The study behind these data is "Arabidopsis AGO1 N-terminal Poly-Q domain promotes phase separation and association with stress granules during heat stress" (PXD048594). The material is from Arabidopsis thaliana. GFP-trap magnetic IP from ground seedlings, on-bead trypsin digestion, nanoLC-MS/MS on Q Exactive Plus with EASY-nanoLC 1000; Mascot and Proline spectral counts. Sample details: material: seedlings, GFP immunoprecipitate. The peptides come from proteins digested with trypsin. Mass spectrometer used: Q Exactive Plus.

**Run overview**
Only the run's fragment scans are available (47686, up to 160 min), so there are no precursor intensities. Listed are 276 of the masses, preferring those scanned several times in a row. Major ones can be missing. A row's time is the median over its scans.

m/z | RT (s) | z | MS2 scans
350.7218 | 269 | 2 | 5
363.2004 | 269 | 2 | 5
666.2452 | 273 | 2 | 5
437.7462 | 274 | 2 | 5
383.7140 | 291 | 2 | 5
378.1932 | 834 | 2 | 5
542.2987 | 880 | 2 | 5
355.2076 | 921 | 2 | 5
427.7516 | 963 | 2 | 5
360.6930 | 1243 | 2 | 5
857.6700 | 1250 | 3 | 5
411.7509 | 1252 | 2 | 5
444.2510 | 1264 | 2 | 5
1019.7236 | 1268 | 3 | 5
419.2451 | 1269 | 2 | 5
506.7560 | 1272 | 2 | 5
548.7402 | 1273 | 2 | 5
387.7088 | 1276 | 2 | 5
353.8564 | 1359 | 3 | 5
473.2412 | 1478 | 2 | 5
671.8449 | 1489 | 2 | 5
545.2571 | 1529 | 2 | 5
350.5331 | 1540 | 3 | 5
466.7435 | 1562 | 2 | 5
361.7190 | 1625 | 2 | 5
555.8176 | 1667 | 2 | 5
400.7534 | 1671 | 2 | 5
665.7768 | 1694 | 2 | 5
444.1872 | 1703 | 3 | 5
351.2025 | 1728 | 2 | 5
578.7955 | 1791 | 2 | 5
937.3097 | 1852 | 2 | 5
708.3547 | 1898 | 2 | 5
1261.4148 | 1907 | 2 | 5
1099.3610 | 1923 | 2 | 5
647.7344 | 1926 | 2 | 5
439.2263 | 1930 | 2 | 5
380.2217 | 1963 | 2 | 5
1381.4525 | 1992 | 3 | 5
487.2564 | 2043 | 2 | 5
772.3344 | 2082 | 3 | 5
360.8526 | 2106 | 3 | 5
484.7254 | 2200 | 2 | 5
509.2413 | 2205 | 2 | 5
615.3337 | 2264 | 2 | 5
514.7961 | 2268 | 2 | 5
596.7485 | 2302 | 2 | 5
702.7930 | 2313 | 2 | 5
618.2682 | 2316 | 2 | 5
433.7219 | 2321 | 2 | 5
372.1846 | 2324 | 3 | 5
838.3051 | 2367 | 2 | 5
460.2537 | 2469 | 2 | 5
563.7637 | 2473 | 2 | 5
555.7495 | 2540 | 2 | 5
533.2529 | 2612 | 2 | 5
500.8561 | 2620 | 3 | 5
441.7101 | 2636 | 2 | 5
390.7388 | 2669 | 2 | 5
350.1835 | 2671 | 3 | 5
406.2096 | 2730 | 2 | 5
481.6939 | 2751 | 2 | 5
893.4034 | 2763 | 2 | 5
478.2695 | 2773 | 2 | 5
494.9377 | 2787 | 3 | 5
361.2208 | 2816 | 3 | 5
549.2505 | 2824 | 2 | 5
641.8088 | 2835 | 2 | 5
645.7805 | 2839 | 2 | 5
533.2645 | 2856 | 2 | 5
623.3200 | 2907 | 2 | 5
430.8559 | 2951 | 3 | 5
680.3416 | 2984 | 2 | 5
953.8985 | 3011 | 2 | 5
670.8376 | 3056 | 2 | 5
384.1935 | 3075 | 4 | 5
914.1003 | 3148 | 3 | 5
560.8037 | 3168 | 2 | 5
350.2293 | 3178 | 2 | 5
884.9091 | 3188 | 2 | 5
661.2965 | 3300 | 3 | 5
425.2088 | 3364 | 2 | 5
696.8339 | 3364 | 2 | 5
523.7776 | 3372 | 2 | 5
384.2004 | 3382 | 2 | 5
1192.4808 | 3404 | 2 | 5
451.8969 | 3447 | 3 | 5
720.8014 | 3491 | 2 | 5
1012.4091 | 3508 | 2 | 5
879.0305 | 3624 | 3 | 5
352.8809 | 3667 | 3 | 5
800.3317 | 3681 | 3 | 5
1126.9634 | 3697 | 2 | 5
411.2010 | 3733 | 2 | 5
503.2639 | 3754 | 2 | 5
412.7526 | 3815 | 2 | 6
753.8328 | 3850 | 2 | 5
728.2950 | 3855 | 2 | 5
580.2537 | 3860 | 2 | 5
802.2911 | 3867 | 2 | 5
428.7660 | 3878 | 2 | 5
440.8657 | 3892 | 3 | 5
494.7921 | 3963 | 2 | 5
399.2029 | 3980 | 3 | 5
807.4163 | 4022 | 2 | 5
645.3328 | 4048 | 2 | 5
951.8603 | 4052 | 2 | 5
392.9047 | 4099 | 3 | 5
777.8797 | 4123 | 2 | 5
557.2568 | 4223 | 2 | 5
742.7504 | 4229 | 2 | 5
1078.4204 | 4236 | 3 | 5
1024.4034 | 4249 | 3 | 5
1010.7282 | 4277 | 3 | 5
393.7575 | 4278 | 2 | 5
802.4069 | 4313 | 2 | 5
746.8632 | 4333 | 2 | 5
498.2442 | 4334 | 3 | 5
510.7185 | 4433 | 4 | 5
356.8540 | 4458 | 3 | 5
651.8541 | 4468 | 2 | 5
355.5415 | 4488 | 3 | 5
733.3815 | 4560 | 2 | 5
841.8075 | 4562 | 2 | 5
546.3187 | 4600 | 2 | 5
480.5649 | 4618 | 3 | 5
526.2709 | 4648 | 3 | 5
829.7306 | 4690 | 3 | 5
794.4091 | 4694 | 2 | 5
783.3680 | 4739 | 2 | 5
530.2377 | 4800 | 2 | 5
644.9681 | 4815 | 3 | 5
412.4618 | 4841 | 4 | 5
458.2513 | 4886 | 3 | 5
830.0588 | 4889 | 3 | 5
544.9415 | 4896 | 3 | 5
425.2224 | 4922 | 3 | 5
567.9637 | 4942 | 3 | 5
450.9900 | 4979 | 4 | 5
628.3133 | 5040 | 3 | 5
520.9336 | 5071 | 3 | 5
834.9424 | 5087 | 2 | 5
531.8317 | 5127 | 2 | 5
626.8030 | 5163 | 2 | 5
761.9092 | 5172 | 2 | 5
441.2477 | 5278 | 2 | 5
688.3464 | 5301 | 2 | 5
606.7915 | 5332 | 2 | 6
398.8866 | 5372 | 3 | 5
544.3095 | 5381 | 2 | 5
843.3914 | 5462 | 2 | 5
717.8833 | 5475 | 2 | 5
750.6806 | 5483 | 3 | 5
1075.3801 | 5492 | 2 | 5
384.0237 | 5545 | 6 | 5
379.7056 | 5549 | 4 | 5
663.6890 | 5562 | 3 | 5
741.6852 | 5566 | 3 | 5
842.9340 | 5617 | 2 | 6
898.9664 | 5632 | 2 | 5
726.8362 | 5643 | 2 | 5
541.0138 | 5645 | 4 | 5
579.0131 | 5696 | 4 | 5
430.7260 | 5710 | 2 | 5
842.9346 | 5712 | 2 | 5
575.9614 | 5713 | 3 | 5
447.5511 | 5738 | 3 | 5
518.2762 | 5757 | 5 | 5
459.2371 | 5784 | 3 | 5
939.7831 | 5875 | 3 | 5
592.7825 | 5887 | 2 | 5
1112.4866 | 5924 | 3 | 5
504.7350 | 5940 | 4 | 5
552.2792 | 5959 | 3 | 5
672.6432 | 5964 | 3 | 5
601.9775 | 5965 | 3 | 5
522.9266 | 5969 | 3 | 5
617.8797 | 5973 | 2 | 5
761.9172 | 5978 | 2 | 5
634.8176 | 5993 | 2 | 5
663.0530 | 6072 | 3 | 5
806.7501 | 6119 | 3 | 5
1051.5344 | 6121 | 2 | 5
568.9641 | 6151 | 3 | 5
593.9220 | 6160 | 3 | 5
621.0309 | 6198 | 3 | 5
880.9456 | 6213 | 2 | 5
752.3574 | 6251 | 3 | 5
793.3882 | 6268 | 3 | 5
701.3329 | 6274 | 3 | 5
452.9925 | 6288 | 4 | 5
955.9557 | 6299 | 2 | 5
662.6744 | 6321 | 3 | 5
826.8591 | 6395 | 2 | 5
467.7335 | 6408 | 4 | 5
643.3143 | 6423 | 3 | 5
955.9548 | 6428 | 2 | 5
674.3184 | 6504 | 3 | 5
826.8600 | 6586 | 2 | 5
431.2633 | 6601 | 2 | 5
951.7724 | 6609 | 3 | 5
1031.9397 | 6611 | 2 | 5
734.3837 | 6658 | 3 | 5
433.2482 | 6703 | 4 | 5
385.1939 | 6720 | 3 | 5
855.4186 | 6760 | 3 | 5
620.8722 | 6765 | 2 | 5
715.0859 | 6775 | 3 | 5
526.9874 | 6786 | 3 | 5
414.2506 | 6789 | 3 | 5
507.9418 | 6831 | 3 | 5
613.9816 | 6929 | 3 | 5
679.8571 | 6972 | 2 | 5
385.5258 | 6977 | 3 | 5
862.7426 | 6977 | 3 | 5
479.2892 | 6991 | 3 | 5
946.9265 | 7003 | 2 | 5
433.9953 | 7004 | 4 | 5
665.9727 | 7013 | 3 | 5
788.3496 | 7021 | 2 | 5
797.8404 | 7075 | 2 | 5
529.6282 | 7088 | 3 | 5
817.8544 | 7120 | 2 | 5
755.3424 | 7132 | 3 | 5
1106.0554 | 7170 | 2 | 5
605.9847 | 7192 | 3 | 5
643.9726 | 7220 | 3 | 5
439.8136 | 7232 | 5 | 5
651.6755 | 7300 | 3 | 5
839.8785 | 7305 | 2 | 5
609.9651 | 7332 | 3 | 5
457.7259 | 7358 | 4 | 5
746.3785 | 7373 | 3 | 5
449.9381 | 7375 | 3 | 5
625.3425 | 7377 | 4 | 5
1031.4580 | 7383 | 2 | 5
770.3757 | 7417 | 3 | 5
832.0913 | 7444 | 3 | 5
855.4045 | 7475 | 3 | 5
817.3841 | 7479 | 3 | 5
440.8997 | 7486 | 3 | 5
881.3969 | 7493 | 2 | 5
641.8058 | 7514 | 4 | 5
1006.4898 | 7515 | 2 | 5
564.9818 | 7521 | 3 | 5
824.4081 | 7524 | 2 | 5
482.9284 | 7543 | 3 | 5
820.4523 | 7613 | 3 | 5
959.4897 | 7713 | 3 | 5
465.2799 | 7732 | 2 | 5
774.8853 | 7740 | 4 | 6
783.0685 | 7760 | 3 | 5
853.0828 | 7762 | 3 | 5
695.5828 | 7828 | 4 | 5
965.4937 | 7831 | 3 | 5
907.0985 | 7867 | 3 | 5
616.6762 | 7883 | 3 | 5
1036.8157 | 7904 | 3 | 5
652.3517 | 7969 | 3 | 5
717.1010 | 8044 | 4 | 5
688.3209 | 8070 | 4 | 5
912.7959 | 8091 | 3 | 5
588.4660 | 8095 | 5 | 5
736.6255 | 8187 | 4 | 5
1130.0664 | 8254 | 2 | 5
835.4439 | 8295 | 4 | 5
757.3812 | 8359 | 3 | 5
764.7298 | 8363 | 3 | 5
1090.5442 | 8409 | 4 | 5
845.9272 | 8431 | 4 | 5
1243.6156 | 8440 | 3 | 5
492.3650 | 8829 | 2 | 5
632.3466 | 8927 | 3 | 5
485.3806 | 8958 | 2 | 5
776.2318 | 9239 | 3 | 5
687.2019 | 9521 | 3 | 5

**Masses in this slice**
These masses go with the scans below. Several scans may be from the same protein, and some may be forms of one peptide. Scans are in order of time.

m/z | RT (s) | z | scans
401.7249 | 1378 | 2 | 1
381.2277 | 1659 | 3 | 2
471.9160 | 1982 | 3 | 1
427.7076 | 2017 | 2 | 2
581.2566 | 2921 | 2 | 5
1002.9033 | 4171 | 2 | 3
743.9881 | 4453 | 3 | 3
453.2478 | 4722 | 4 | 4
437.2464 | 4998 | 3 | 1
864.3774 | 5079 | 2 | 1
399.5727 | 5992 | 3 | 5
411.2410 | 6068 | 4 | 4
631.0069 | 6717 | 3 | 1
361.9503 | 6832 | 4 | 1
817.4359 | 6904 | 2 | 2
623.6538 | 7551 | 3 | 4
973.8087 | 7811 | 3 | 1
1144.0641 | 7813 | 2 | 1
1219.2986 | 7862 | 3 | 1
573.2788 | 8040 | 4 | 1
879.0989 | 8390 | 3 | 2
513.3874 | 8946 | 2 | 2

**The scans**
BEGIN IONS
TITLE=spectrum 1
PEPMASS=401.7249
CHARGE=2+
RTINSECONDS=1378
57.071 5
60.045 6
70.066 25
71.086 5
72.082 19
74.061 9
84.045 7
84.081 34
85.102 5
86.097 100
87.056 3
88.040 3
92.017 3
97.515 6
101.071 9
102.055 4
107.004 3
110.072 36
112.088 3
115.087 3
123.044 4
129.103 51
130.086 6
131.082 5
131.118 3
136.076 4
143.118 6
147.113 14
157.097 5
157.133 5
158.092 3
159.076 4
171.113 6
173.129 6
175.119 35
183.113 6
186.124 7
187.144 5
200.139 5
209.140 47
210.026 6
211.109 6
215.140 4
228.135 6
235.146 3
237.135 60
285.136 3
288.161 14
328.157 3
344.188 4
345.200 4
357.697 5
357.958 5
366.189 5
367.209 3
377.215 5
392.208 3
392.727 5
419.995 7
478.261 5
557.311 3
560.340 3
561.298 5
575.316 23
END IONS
Peptide call: LNPTTTR - 90%
Source protein: PTI1-like tyrosine-protein kinase At3g15890 (At3g15890, Q9LSC2)
Ions assigned:
| m/z | ion |
|---|---|
| 175.119 | y1+ |
| 377.215 | y3+ |
| 478.261 | y4+ |
| 575.316 | y5+ |
| 288.161 | y5++ |
| 228.135 | b2+ |
| 158.092 | y1-NH3+ |
| 211.109 | b2-NH3+ |
| 200.139 | a2+ |
| 70.066 | immonium P |
| 74.061 | immonium T |
| 86.097 | immonium L/I |
| 87.056 | immonium N |
| 112.088 | immonium R-NH3 |

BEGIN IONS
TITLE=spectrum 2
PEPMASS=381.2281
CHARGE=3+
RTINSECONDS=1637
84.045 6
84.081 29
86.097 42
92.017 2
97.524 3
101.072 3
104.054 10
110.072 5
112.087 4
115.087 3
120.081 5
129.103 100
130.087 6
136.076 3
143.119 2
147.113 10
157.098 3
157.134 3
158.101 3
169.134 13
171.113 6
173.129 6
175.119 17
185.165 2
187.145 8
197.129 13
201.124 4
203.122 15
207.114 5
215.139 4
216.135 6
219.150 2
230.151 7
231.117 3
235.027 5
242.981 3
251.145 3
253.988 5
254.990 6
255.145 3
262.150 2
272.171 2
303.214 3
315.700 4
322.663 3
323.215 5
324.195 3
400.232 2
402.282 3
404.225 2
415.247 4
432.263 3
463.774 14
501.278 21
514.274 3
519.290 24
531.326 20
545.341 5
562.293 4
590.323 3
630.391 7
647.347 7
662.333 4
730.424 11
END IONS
Peptide call: SKPVTKPSAAR - 99%
Source protein: At1g13730 (At1g13730, Q9LMX6)
Ions assigned:
| m/z | ion |
|---|---|
| 175.119 | y1+ |
| 404.225 | y4+ |
| 501.278 | y5+ |
| 251.145 | y5++ |
| 730.424 | y7+ |
| 415.247 | y8++ |
| 463.774 | y9++ |
| 216.135 | b2+ |
| 157.098 | b3++ |
| 84.081 | immonium K-NH3 |
| 112.087 | immonium R-NH3 |

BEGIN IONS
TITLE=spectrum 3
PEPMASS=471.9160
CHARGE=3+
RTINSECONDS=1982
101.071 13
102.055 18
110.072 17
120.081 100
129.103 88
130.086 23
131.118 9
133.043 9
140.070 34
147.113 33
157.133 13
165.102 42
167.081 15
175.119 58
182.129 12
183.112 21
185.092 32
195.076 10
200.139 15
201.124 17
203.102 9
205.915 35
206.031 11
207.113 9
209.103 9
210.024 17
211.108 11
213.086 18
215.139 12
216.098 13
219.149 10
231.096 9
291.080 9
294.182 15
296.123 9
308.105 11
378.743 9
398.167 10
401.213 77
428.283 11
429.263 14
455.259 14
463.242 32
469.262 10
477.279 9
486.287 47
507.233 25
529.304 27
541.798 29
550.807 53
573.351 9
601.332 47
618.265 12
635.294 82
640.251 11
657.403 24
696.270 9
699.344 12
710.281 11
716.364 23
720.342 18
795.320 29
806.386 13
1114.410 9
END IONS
Peptide call: (pyro)-QTTENTVKKPER - 99%
Source protein: At1g13730 (At1g13730, Q9LMX6)
Ions assigned:
| m/z | ion |
|---|---|
| 175.119 | y1+ |
| 401.213 | y3+ |
| 529.304 | y4+ |
| 657.403 | y5+ |
| 378.743 | y6++ |
| 429.263 | y7++ |
| 486.287 | y8++ |
| 550.807 | y9++ |
| 601.332 | y10++ |
| 213.086 | b2+ |
| 477.279 | y8-H2O++ |
| 541.798 | y9-H2O++ |
| 195.076 | b2-H2O+ |
| 296.123 | b3-H2O+ |
| 640.251 | b6-H2O+ |
| 185.092 | a2+ |
| 101.071 | immonium Q |
| 102.055 | immonium E |

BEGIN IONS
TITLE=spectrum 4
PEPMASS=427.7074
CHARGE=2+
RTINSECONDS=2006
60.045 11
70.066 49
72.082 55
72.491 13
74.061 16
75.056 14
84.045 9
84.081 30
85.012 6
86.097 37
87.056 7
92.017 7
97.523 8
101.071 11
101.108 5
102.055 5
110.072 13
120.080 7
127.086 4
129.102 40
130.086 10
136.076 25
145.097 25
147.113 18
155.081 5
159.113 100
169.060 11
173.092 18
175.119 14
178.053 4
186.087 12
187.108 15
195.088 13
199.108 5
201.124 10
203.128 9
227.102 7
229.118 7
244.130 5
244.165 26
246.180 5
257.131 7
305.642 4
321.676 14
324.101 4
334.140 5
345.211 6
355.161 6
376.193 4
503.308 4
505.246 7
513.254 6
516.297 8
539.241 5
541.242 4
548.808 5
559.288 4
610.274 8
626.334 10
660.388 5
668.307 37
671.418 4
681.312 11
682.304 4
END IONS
Peptide call: SVYC(cam)TPK - 99%
Source protein: Cellulose synthase A catalytic subunit 5 [UDP-forming] (CESA5, Q8L778) (or a close relative)
Ions assigned:
| m/z | ion |
|---|---|
| 147.113 | y1+ |
| 244.165 | y2+ |
| 345.211 | y3+ |
| 505.246 | y4+ |
| 668.307 | y5+ |
| 187.108 | b2+ |
| 129.102 | y1-H2O+ |
| 130.086 | y1-NH3+ |
| 60.045 | a1+ |
| 159.113 | a2+ |
| 199.108 | int(TP) |
| 324.101 | int(YC(cam)) |
| 70.066 | immonium P |
| 72.082 | immonium V |
| 74.061 | immonium T |
| 84.081 | immonium K-NH3 |
| 101.108 | immonium K |
| 136.076 | immonium Y |

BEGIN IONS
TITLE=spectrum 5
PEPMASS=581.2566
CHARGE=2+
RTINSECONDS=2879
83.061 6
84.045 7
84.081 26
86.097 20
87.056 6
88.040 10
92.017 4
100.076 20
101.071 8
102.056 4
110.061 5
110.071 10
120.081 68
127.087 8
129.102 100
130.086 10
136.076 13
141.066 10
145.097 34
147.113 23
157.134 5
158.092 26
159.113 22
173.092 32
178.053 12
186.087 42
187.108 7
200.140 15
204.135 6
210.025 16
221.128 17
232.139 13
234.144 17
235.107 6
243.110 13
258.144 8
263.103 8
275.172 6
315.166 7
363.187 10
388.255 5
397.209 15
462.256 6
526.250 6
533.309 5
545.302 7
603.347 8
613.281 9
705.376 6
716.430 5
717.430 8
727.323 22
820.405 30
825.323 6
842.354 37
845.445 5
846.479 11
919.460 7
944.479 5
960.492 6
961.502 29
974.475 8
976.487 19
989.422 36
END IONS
Peptide call: ATFDNSEYSK - 99%
Source protein: Sedoheptulose-1,7-bisphosphatase, chloroplastic (At3g55800, P46283)
Ions assigned:
| m/z | ion |
|---|---|
| 147.113 | y1+ |
| 234.144 | y2+ |
| 397.209 | y3+ |
| 526.250 | y4+ |
| 613.281 | y5+ |
| 727.323 | y6+ |
| 842.354 | y7+ |
| 989.422 | y8+ |
| 173.092 | b2+ |
| 129.102 | y1-H2O+ |
| 130.086 | y1-NH3+ |
| 825.323 | y7-NH3+ |
| 145.097 | a2+ |
| 84.045 | immonium E-H2O |
| 84.081 | immonium K-NH3 |
| 87.056 | immonium N |
| 88.040 | immonium D |
| 102.056 | immonium E |
| 120.081 | immonium F |
| 136.076 | immonium Y |
Probable second peptide in the scan: AKDELAGSIQK/2 at m/z 580.32, with b2+ 200.140, y2+ 275.172, b3+ 315.166, y3+ 388.255, y6+ 603.347, y7+ 716.430

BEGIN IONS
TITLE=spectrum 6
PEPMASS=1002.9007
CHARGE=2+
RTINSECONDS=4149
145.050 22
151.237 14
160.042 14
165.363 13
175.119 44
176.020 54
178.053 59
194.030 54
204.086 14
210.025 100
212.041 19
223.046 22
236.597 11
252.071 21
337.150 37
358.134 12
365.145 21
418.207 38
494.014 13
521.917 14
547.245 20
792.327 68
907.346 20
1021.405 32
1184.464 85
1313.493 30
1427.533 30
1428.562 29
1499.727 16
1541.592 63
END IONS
Peptide call: GSGYVNNEYNDGGMEQDR - 99%
Source protein: T20H2.2 protein (T20H2.2, Q9LNU5)
Ions assigned:
| m/z | ion |
|---|---|
| 175.119 | y1+ |
| 418.207 | y3+ |
| 547.245 | y4+ |
| 792.327 | y7+ |
| 907.346 | y8+ |
| 1021.405 | y9+ |
| 1184.464 | y10+ |
| 1313.493 | y11+ |
| 1427.533 | y12+ |
| 1541.592 | y13+ |
| 365.145 | b4+ |
| 337.150 | a4+ |
| 358.134 | int(NNE) |

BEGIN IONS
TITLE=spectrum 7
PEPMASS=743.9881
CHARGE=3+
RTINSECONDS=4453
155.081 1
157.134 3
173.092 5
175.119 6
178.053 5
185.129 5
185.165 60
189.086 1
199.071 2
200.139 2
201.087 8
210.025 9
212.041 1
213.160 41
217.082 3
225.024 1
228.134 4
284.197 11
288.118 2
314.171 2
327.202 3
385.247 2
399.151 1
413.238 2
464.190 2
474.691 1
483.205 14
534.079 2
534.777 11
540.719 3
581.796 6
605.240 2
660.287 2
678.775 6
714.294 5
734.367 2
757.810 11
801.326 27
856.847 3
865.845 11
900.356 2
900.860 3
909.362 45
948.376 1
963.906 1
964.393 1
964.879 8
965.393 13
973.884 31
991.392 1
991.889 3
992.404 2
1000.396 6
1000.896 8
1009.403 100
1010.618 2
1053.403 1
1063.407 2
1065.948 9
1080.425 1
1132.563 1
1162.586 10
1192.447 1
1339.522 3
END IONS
Peptide call: VLAESESSAFEDQC(cam)GRC(cam)ER - 99%
Source protein: Beta carbonic anhydrase 2, chloroplastic (BCA2, P42737)
Ions assigned:
| m/z | ion |
|---|---|
| 175.119 | y1+ |
| 464.190 | y3+ |
| 483.205 | y7++ |
| 1080.425 | y8+ |
| 540.719 | y8++ |
| 605.240 | y9++ |
| 678.775 | y10++ |
| 714.294 | y11++ |
| 757.810 | y12++ |
| 801.326 | y13++ |
| 865.845 | y14++ |
| 909.362 | y15++ |
| 973.884 | y16++ |
| 1009.403 | y17++ |
| 1065.948 | y18++ |
| 213.160 | b2+ |
| 284.197 | b3+ |
| 413.238 | b4+ |
| 963.906 | b17++ |
| 660.287 | y5-NH3+ |
| 948.376 | y7-NH3+ |
| 474.691 | y7-NH3++ |
| 1063.407 | y8-NH3+ |
| 1192.447 | y9-NH3+ |
| 1339.522 | y10-NH3+ |
| 856.847 | y14-H2O++ |
| 900.356 | y15-H2O++ |
| 964.879 | y16-H2O++ |
| 1000.396 | y17-H2O++ |
| 1000.896 | y17-NH3++ |
| 185.165 | a2+ |
| 385.247 | a4+ |
| 157.134 | int(LA-CO) |
| 173.092 | int(AE-CO) |
| 185.129 | int(LA) |
| 189.086 | int(ES-CO) |
| 199.071 | int(ES-H2O) |
| 201.087 | int(AE) |
| 217.082 | int(ES) |
| 288.118 | int(AES) |
| 314.171 | int(LAE) |
| 900.860 | y15-H2O++ isotope |

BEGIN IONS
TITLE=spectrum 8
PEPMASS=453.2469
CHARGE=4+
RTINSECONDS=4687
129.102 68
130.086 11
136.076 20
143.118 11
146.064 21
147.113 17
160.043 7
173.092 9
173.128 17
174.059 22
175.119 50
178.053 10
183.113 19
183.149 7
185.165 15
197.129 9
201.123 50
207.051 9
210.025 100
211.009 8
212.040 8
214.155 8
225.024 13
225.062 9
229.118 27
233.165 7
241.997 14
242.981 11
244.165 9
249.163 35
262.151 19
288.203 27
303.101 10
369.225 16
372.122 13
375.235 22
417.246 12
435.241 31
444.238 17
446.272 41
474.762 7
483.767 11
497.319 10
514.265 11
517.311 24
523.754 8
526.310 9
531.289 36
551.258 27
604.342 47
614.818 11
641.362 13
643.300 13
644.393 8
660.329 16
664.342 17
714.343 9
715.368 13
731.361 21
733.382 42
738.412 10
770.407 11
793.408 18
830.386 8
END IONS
Peptide call: VEKPKADTPIAENEIR - 99%
Source protein: T20H2.2 protein (T20H2.2, Q9LNU5)
Ions assigned:
| m/z | ion |
|---|---|
| 175.119 | y1+ |
| 288.203 | y2+ |
| 417.246 | y3+ |
| 531.289 | y4+ |
| 660.329 | y5+ |
| 731.361 | y6+ |
| 614.818 | y11++ |
| 229.118 | b2+ |
| 435.241 | b8++ |
| 483.767 | b9++ |
| 514.265 | y4-NH3+ |
| 643.300 | y5-NH3+ |
| 714.343 | y6-NH3+ |
| 474.762 | b9-H2O++ |
| 201.123 | a2+ |

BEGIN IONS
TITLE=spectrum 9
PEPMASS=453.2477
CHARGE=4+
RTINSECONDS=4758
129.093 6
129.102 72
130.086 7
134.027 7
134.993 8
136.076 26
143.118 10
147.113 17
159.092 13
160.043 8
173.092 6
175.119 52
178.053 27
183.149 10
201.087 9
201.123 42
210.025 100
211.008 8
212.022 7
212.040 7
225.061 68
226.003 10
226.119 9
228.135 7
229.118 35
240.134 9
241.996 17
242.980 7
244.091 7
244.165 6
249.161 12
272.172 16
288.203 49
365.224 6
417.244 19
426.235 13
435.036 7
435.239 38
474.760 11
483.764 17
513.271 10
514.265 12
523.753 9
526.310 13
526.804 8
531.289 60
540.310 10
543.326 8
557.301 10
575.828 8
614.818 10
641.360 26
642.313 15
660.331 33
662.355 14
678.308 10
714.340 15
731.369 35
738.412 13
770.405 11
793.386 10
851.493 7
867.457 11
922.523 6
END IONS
The same precursor as scan 8. Shared peaks include that scan's b9++, y1+, y2+, y3+, y4+, y5+, y6+ and y11++.
Peptide call: VEKPKADTPIAENEIR - 99%
Source protein: T20H2.2 protein (T20H2.2, Q9LNU5)
Ions assigned:
| m/z | ion |
|---|---|
| 175.119 | y1+ |
| 288.203 | y2+ |
| 417.244 | y3+ |
| 531.289 | y4+ |
| 660.331 | y5+ |
| 731.369 | y6+ |
| 614.818 | y11++ |
| 229.118 | b2+ |
| 435.239 | b8++ |
| 483.764 | b9++ |
| 540.310 | b10++ |
| 575.828 | b11++ |
| 514.265 | y4-NH3+ |
| 714.340 | y6-NH3+ |
| 426.235 | b8-H2O++ |
| 474.760 | b9-H2O++ |
| 201.123 | a2+ |
| 173.092 | int(AE-CO) |
| 201.087 | int(AE) |
| 244.091 | int(EN) |
| 513.271 | int(PKADT) |

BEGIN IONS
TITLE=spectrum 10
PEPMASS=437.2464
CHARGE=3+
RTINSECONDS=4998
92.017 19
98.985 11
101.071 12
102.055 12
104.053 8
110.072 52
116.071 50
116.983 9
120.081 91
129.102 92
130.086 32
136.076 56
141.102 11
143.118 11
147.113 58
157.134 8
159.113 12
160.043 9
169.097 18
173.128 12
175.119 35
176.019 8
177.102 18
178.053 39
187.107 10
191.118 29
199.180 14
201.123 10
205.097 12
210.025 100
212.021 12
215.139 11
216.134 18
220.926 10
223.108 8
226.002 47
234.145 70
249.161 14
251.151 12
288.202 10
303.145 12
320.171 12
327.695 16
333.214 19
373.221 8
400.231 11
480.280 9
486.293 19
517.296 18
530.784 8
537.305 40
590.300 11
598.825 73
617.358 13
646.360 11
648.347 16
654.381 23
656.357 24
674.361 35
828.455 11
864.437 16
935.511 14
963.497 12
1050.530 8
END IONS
Peptide call: LYRPGSVGFVSK - 99%
Source protein: ATP-citrate synthase beta chain protein 1 (ACLB-1, Q9C522) (or a close relative)
Ions assigned:
| m/z | ion |
|---|---|
| 147.113 | y1+ |
| 234.145 | y2+ |
| 333.214 | y3+ |
| 480.280 | y4+ |
| 537.305 | y5+ |
| 517.296 | y10++ |
| 598.825 | y11++ |
| 674.361 | b6+ |
| 129.102 | y1-H2O+ |
| 130.086 | y1-NH3+ |
| 216.134 | y2-H2O+ |
| 656.357 | b6-H2O+ |
| 249.161 | a2+ |
| 120.081 | immonium F |
| 136.076 | immonium Y |

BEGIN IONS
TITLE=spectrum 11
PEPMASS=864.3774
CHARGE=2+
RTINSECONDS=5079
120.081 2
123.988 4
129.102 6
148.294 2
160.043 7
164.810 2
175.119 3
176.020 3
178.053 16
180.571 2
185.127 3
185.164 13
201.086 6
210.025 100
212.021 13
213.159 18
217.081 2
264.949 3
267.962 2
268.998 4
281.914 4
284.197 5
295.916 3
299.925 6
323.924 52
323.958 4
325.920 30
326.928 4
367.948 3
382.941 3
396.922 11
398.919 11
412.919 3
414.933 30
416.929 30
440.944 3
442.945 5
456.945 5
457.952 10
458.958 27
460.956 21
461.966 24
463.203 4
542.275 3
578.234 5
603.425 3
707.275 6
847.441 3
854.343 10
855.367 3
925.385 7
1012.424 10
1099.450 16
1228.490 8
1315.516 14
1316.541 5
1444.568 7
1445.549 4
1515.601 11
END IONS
Relative to scan 7, this peptide measures about 502.20 Da lighter. Shared peaks include that scan's b2+, b3+ and y1+. Moved by the same mass: that scan's y8+ to 578.234 (y5+ here).
Peptide call: VLAESESSAFEDQCGR - 99%
Source protein: Beta carbonic anhydrase 2, chloroplastic (BCA2, P42737)
Ions assigned:
| m/z | ion |
|---|---|
| 175.119 | y1+ |
| 463.203 | y4+ |
| 578.234 | y5+ |
| 707.275 | y6+ |
| 854.343 | y7+ |
| 925.385 | y8+ |
| 1012.424 | y9+ |
| 1099.450 | y10+ |
| 1228.490 | y11+ |
| 1315.516 | y12+ |
| 1444.568 | y13+ |
| 1515.601 | y14+ |
| 213.159 | b2+ |
| 284.197 | b3+ |
| 185.164 | a2+ |
| 855.367 | parent-H2O++ |
| 120.081 | immonium F |

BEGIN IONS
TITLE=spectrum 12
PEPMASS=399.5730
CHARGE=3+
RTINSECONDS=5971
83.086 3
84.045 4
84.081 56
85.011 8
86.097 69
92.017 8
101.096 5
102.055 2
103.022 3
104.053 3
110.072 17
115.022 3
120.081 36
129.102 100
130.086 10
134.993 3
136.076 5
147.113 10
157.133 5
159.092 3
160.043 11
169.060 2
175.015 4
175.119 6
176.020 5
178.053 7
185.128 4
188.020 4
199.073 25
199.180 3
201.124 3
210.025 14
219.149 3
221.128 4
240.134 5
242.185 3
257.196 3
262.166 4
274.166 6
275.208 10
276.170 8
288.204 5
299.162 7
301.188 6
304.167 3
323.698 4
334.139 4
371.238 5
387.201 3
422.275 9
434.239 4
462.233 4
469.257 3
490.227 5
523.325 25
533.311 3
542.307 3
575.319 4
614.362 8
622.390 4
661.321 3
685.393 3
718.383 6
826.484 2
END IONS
Peptide call: IKEGFVTFKK - 99%
Source protein: Beta carbonic anhydrase 2, chloroplastic (BCA2, P42737)
Ions assigned:
| m/z | ion |
|---|---|
| 147.113 | y1+ |
| 275.208 | y2+ |
| 422.275 | y3+ |
| 523.325 | y4+ |
| 262.166 | y4++ |
| 622.390 | y5+ |
| 826.484 | y7+ |
| 542.307 | y9++ |
| 242.185 | b2+ |
| 575.319 | b5+ |
| 129.102 | y1-H2O+ |
| 130.086 | y1-NH3+ |
| 257.196 | y2-H2O+ |
| 469.257 | y8-H2O++ |
| 533.311 | y9-H2O++ |
| 304.167 | int(GFV) |
| 334.139 | int(EGF) |
| 462.233 | int(KEGF) |
| 84.045 | immonium E-H2O |
| 84.081 | immonium K-NH3 |
| 86.097 | immonium L/I |
| 102.055 | immonium E |
| 120.081 | immonium F |

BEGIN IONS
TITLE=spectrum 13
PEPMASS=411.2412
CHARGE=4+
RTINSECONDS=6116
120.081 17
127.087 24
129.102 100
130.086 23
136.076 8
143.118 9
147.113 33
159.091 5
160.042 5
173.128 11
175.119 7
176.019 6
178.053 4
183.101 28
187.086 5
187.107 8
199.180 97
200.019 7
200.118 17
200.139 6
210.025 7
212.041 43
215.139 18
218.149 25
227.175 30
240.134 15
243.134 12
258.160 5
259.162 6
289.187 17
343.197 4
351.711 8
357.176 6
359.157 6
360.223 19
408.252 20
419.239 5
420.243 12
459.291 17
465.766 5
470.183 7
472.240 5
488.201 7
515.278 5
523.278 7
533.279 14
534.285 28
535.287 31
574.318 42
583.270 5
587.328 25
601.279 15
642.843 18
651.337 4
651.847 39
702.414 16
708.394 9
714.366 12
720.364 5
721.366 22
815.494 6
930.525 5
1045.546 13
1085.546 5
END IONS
Peptide call: LLIEKDDLKDVAAAK - 99%
Source protein: Beta carbonic anhydrase 2, chloroplastic (BCA2, P42737)
Ions assigned:
| m/z | ion |
|---|---|
| 147.113 | y1+ |
| 218.149 | y2+ |
| 289.187 | y3+ |
| 360.223 | y4+ |
| 459.291 | y5+ |
| 574.318 | y6+ |
| 702.414 | y7+ |
| 351.711 | y7++ |
| 815.494 | y8+ |
| 408.252 | y8++ |
| 930.525 | y9+ |
| 465.766 | y9++ |
| 1045.546 | y10+ |
| 523.278 | y10++ |
| 587.328 | y11++ |
| 651.847 | y12++ |
| 708.394 | y13++ |
| 227.175 | b2+ |
| 129.102 | y1-H2O+ |
| 130.086 | y1-NH3+ |
| 200.139 | y2-H2O+ |
| 343.197 | y4-NH3+ |
| 642.843 | y12-H2O++ |
| 199.180 | a2+ |
| 215.139 | int(IE-CO) |
| 243.134 | int(IE) |
| 357.176 | int(DVAA) |
| 359.157 | int(KDD) |
| 472.240 | int(KDDL) |
| 488.201 | int(EKDD) |

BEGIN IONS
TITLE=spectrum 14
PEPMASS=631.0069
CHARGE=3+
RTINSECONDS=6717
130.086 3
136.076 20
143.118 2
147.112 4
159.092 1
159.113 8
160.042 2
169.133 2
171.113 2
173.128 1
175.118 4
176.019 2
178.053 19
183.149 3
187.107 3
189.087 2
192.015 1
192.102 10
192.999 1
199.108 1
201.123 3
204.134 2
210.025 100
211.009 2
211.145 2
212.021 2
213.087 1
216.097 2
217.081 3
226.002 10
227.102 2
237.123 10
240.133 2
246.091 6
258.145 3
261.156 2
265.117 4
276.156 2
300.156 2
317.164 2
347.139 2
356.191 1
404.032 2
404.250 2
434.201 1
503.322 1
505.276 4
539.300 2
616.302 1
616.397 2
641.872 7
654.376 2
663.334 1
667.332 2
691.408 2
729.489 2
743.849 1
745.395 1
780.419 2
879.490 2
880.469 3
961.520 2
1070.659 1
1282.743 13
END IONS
Peptide call: YTGGMVPDVNQIIVKEK - 99%
Source protein: Sedoheptulose-1,7-bisphosphatase, chloroplastic (At3g55800, P46283)
Ions assigned:
| m/z | ion |
|---|---|
| 147.112 | y1+ |
| 276.156 | y2+ |
| 404.250 | y3+ |
| 503.322 | y4+ |
| 616.397 | y5+ |
| 729.489 | y6+ |
| 1070.659 | y9+ |
| 1282.743 | y11+ |
| 641.872 | y11++ |
| 691.408 | y12++ |
| 265.117 | b2+ |
| 130.086 | y1-NH3+ |
| 258.145 | y2-H2O+ |
| 237.123 | a2+ |
| 216.097 | int(TGG) |
| 246.091 | int(GGM) |
| 347.139 | int(TGGM) |
| 356.191 | int(NQI) |
| 136.076 | immonium Y |

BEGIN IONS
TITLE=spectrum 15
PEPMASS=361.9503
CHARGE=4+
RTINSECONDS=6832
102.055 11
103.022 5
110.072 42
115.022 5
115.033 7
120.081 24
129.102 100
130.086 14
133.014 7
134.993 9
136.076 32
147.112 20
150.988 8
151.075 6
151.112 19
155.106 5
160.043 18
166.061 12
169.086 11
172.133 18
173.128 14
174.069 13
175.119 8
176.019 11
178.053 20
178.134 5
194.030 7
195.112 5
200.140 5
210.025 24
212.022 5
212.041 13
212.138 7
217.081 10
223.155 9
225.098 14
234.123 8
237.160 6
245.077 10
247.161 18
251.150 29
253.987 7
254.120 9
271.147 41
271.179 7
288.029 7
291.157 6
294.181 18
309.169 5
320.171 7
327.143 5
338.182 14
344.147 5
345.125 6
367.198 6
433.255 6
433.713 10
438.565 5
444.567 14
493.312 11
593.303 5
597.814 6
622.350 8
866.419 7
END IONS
Peptide call: LHSIKDEEAKFK - 99%
Source protein: Small ribosomal subunit protein eS4z (RPS4A, Q93VH9) (or a close relative)
Ions assigned:
| m/z | ion |
|---|---|
| 147.112 | y1+ |
| 294.181 | y2+ |
| 493.312 | y4+ |
| 247.161 | y4++ |
| 622.350 | y5+ |
| 866.419 | y7+ |
| 433.713 | y7++ |
| 597.814 | y10++ |
| 444.567 | y11+++ |
| 251.150 | b2+ |
| 338.182 | b3+ |
| 129.102 | y1-H2O+ |
| 130.086 | y1-NH3+ |
| 367.198 | y6-H2O++ |
| 320.171 | b3-H2O+ |
| 433.255 | b4-H2O+ |
| 223.155 | a2+ |
| 102.055 | immonium E |
| 110.072 | immonium H |
| 120.081 | immonium F |

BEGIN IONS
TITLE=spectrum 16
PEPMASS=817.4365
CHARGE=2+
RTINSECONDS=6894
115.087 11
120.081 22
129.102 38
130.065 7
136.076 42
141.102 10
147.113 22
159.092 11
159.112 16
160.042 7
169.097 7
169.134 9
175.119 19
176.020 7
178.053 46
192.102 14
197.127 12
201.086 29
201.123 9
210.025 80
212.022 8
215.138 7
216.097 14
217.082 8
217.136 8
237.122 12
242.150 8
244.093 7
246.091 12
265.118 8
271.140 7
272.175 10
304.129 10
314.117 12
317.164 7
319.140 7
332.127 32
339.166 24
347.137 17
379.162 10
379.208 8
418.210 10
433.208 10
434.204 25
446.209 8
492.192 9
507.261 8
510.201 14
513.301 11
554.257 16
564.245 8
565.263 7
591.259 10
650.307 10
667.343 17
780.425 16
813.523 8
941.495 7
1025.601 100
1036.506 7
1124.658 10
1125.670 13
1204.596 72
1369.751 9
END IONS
Relative to scan 14, this peptide measures about 257.14 Da lighter. The peaks in common include scan 14's b2+ and y1+. Moved by the same mass, divided by the ion's charge: scan 14's y9+ to 813.523 (y7+ here), y11+ to 1025.601 (y9+ here), y11++ to 513.301 (y9++ here).
Peptide call: YTGGMVPDVNQIIVK - 90%
Source protein: Sedoheptulose-1,7-bisphosphatase, chloroplastic (At3g55800, P46283)
Ions assigned:
| m/z | ion |
|---|---|
| 147.113 | y1+ |
| 813.523 | y7+ |
| 1025.601 | y9+ |
| 513.301 | y9++ |
| 1124.658 | y10+ |
| 1369.751 | y13+ |
| 265.118 | b2+ |
| 379.162 | b4+ |
| 510.201 | b5+ |
| 129.102 | y1-H2O+ |
| 304.129 | b3-H2O+ |
| 492.192 | b5-H2O+ |
| 591.259 | b6-H2O+ |
| 237.122 | a2+ |
| 216.097 | int(TGG) |
| 246.091 | int(GGM) |
| 347.137 | int(TGGM) |
| 554.257 | int(PDVNQ) |
| 667.343 | int(PDVNQI) |
| 136.076 | immonium Y |
| 1125.670 | y10+ isotope |

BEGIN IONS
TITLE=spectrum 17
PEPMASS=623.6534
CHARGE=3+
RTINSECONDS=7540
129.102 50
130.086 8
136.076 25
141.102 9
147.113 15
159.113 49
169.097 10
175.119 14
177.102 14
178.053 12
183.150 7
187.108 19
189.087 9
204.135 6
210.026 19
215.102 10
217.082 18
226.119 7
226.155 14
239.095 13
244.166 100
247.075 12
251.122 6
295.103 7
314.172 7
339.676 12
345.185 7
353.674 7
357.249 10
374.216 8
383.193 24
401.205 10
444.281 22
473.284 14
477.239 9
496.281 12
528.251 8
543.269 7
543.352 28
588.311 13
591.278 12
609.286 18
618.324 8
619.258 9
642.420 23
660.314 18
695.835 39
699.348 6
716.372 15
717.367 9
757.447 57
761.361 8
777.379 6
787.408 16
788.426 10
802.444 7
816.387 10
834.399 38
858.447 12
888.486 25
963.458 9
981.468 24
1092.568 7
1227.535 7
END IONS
Peptide call: TDKTYPAGFMDVVSIPK - 99%
Source protein: Small ribosomal subunit protein eS4z (RPS4A, Q93VH9) (or a close relative)
Ions assigned:
| m/z | ion |
|---|---|
| 147.113 | y1+ |
| 244.166 | y2+ |
| 357.249 | y3+ |
| 444.281 | y4+ |
| 543.352 | y5+ |
| 642.420 | y6+ |
| 757.447 | y7+ |
| 888.486 | y8+ |
| 1092.568 | y10+ |
| 217.082 | b2+ |
| 609.286 | b5+ |
| 353.674 | b6++ |
| 777.379 | b7+ |
| 834.399 | b8+ |
| 981.468 | b9+ |
| 1227.535 | b11+ |
| 129.102 | y1-H2O+ |
| 130.086 | y1-NH3+ |
| 226.155 | y2-H2O+ |
| 215.102 | b4-NH3++ |
| 591.278 | b5-H2O+ |
| 816.387 | b8-H2O+ |
| 963.458 | b9-H2O+ |
| 189.087 | a2+ |
| 141.102 | int(PA-CO) |
| 159.113 | int(VS-CO) |
| 169.097 | int(PA) |
| 187.108 | int(VS) |
| 226.119 | int(PAG) |
| 247.075 | int(MD) |
| 314.172 | int(DVV) |
| 401.205 | int(DVVS) |
| 619.258 | int(PAGFMD) |
| 136.076 | immonium Y |

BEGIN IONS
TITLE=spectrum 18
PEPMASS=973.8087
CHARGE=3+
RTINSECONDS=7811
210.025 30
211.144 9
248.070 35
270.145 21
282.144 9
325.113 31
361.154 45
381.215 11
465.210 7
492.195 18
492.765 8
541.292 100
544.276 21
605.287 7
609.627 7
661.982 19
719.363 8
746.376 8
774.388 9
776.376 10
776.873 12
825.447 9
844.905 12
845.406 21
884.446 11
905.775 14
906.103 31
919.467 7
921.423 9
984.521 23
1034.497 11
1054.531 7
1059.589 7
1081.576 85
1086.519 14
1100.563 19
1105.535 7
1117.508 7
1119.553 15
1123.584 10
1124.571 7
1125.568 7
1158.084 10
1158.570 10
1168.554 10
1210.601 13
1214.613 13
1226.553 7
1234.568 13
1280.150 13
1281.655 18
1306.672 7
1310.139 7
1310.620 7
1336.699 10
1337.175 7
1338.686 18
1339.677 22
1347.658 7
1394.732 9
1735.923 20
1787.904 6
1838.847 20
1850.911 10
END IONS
Peptide call: SC(cam)LMIDPTEHPMLLAEPPLNTQQQR - 99%
Source protein: Actin-related protein 4 (ARP4, Q84M92)
Ions assigned:
| m/z | ion |
|---|---|
| 774.388 | y6+ |
| 984.521 | y8+ |
| 492.765 | y8++ |
| 1081.576 | y9+ |
| 541.292 | y9++ |
| 1281.655 | y11+ |
| 1394.732 | y12+ |
| 1735.923 | y15+ |
| 1100.563 | y19++ |
| 1158.084 | y20++ |
| 1214.613 | y21++ |
| 1280.150 | y22++ |
| 248.070 | b2+ |
| 361.154 | b3+ |
| 492.195 | b4+ |
| 1838.847 | b16+ |
| 211.144 | int(PL) |
| 465.210 | int(PTEH) |

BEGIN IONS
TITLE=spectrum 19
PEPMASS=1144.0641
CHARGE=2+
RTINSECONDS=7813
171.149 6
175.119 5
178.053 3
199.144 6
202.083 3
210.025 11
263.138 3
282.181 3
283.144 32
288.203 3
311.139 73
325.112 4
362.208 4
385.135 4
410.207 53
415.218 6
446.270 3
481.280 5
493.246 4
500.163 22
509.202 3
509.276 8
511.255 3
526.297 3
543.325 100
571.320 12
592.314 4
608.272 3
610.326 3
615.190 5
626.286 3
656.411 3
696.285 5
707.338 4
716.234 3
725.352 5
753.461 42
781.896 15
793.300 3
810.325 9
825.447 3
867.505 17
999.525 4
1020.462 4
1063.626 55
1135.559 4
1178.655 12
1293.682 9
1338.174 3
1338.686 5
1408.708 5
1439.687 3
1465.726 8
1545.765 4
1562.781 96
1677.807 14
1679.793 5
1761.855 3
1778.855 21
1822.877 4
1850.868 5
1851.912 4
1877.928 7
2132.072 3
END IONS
Peptide call: FYVVTDPGDDDPVNPIPGTLR - 99%
Source protein: Probable pectate lyase 8 (At3g07010, Q9M8Z8)
Ions assigned:
| m/z | ion |
|---|---|
| 175.119 | y1+ |
| 288.203 | y2+ |
| 446.270 | y4+ |
| 543.325 | y5+ |
| 656.411 | y6+ |
| 753.461 | y7+ |
| 867.505 | y8+ |
| 1063.626 | y10+ |
| 1178.655 | y11+ |
| 1293.682 | y12+ |
| 1408.708 | y13+ |
| 1465.726 | y14+ |
| 1562.781 | y15+ |
| 781.896 | y15++ |
| 1677.807 | y16+ |
| 1778.855 | y17+ |
| 1877.928 | y18+ |
| 311.139 | b2+ |
| 410.207 | b3+ |
| 509.276 | b4+ |
| 610.326 | b5+ |
| 725.352 | b6+ |
| 526.297 | y5-NH3+ |
| 1545.765 | y15-NH3+ |
| 592.314 | b5-H2O+ |
| 707.338 | b6-H2O+ |
| 283.144 | a2+ |
| 481.280 | a4+ |
| 1135.559 | parent-NH3++ |
| 171.149 | int(VV-CO) |
| 199.144 | int(VV) |
| 263.138 | int(YV) |
| 362.208 | int(YVV) |
| 385.135 | int(DPGD) |
| 415.218 | int(VVTD) |
| 500.163 | int(PGDDD) |

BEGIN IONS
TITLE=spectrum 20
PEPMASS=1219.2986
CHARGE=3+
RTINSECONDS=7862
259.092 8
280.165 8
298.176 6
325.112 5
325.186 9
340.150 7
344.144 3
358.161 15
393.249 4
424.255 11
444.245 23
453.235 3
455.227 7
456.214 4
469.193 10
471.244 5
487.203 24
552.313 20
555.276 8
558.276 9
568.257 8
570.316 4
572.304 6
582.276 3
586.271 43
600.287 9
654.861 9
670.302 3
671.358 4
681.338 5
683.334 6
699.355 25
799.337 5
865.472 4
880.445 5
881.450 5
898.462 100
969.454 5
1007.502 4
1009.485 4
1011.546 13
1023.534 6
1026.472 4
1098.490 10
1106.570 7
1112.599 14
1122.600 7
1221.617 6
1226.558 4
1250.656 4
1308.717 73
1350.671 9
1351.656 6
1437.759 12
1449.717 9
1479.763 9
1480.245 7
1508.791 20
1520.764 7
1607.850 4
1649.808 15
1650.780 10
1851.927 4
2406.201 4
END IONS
Peptide call: EVEEVIPQVVQPTEQVDEVAEPVTIPTQQPEAK - 90%
Source protein: At1g13730 (At1g13730, Q9LMX6)
Ions assigned:
| m/z | ion |
|---|---|
| 444.245 | y4+ |
| 572.304 | y5+ |
| 898.462 | y8+ |
| 1011.546 | y9+ |
| 1112.599 | y10+ |
| 1308.717 | y12+ |
| 654.861 | y12++ |
| 1437.759 | y13+ |
| 1508.791 | y14+ |
| 1607.850 | y15+ |
| 1851.927 | y17+ |
| 2406.201 | y22+ |
| 358.161 | b3+ |
| 487.203 | b4+ |
| 586.271 | b5+ |
| 699.355 | b6+ |
| 1023.534 | b9+ |
| 1122.600 | b10+ |
| 1250.656 | b11+ |
| 555.276 | y5-NH3+ |
| 683.334 | y6-NH3+ |
| 880.445 | y8-H2O+ |
| 340.150 | b3-H2O+ |
| 469.193 | b4-H2O+ |
| 568.257 | b5-H2O+ |
| 681.338 | b6-H2O+ |
| 558.276 | a5+ |
| 671.358 | a6+ |
| 259.092 | int(EE) |
| 280.165 | int(PVT-H2O) |
| 298.176 | int(PVT) |
| 325.186 | int(PQV) |
| 344.144 | int(VDE) |
| 424.255 | int(PQVV) |
| 455.227 | int(PTQQ) |
| 471.244 | int(EEVI) |
| 552.313 | int(PQVVQ) |
| 670.302 | int(PTEQVD) |
| 881.450 | y8-H2O+ isotope |

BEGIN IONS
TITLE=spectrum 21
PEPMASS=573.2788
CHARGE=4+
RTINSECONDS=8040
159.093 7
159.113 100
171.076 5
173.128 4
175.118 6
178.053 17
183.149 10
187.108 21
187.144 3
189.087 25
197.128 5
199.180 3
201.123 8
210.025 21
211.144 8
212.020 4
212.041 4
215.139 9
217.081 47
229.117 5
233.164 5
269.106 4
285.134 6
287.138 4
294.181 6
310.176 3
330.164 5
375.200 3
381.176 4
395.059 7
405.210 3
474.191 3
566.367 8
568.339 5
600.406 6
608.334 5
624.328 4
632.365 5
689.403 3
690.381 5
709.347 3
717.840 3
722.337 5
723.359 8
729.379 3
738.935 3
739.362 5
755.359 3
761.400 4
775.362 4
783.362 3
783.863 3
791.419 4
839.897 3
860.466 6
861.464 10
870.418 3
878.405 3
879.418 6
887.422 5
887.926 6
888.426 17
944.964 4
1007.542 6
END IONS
Peptide call: no confident match

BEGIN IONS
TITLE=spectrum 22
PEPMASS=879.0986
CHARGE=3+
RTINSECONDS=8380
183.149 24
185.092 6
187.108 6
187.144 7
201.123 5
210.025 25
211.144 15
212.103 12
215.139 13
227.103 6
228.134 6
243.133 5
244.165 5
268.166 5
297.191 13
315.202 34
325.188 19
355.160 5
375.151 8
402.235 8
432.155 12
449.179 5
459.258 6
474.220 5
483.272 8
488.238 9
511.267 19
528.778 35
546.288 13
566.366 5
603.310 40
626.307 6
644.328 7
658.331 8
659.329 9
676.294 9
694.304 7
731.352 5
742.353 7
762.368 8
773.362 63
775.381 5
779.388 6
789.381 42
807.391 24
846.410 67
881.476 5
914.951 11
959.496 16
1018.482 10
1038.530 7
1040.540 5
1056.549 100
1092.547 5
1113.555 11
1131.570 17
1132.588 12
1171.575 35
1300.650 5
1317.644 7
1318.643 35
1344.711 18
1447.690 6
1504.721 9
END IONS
Peptide call: LTGTDVGYPGGLWFDPLGWGSGSPAK - 99%
Source protein: Photosystem I chlorophyll a/b-binding protein 2, chloroplastic (LHCA2, Q9SYW8)
Ions assigned:
| m/z | ion |
|---|---|
| 315.202 | y3+ |
| 402.235 | y4+ |
| 459.258 | y5+ |
| 546.288 | y6+ |
| 603.310 | y7+ |
| 789.381 | y8+ |
| 846.410 | y9+ |
| 959.496 | y10+ |
| 1056.549 | y11+ |
| 528.778 | y11++ |
| 1171.575 | y12+ |
| 1318.643 | y13+ |
| 1504.721 | y14+ |
| 914.951 | y18++ |
| 215.139 | b2+ |
| 488.238 | b5+ |
| 644.328 | b7+ |
| 807.391 | b8+ |
| 1018.482 | b11+ |
| 1131.570 | b12+ |
| 1317.644 | b13+ |
| 201.123 | y2-NH3+ |
| 297.191 | y3-H2O+ |
| 1038.530 | y11-H2O+ |
| 1113.555 | b12-H2O+ |
| 187.144 | a2+ |
| 244.165 | a3+ |
| 779.388 | a8+ |
| 183.149 | int(PL-CO) |
| 185.092 | int(SP) |
| 211.144 | int(PL) |
| 212.103 | int(PGG) |
| 228.134 | int(GGL) |
| 268.166 | int(PLG) |
| 325.188 | int(PGGL) |
| 375.151 | int(TGTD) |
| 449.179 | int(WFD) |
| 511.267 | int(PGGLW) |
| 658.331 | int(PGGLWF) |

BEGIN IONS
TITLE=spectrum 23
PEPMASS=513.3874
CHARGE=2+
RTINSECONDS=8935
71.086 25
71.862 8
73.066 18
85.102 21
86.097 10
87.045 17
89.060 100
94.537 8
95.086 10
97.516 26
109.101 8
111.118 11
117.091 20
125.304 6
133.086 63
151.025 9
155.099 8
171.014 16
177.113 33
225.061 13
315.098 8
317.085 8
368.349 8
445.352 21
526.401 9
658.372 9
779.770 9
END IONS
Peptide call: none found

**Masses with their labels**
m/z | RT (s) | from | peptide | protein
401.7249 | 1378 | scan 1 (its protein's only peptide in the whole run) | LNPTTTR | At3g15890 (rests on one peptide)
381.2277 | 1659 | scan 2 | SKPVTKPSAAR | At1g13730 (Q9LMX6)
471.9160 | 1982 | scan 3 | (pyro)-QTTENTVKKPER | At1g13730 (Q9LMX6)
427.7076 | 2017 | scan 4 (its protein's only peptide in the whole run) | SVYC(cam)TPK | CESA5 (or a close relative) (rests on one peptide)
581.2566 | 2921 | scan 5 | ATFDNSEYSK | At3g55800
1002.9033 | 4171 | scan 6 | GSGYVNNEYNDGGMEQDR | T20H2.2
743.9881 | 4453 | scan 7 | VLAESESSAFEDQC(cam)GRC(cam)ER | BCA2
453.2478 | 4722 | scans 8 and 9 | VEKPKADTPIAENEIR | T20H2.2
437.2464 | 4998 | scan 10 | LYRPGSVGFVSK | ACLB-1 (or a close relative)
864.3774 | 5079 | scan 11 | VLAESESSAFEDQCGR | BCA2
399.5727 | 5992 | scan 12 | IKEGFVTFKK | BCA2
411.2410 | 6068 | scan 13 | LLIEKDDLKDVAAAK | BCA2
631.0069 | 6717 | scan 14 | YTGGMVPDVNQIIVKEK | At3g55800
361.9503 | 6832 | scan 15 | LHSIKDEEAKFK | RPS4A (or a close relative)
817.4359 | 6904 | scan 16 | YTGGMVPDVNQIIVK | At3g55800
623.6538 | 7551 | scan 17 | TDKTYPAGFMDVVSIPK | RPS4A (or a close relative)
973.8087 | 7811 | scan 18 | SC(cam)LMIDPTEHPMLLAEPPLNTQQQR | ARP4
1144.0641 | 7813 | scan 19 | FYVVTDPGDDDPVNPIPGTLR | At3g07010
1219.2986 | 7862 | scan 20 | EVEEVIPQVVQPTEQVDEVAEPVTIPTQQPEAK | At1g13730 (Q9LMX6)
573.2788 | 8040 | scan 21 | no label | -
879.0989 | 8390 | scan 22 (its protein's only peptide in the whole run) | LTGTDVGYPGGLWFDPLGWGSGSPAK | LHCA2 (rests on one peptide)
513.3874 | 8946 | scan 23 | no label | -

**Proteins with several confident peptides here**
- Scans 2, 3 and 20: 3 peptides of At1g13730 (At1g13730, Q9LMX6). These scans cover residues 145-189 and 243-253 of its 428 residues.
- Scans 5, 14 and 16: 3 peptides of Sedoheptulose-1,7-bisphosphatase, chloroplastic (At3g55800, P46283). These scans cover residues 268-277 and 291-307 of its 393 residues.
- Scans 6, 8 and 9: 2 peptides of T20H2.2 protein (T20H2.2, Q9LNU5). These scans cover residues 230-245 and 431-448 of its 538 residues.
- Scans 7, 11, 12 and 13: 4 peptides of Beta carbonic anhydrase 2, chloroplastic (BCA2, P42737). These scans cover residues 88-102, 127-136 and 259-277 of its 331 residues.
- Scans 15 and 17: 2 peptides of Small ribosomal subunit protein eS4z (RPS4A, Q93VH9). These scans cover residues 78-94 and 111-122 of its 261 residues. Each could also come from a close relative.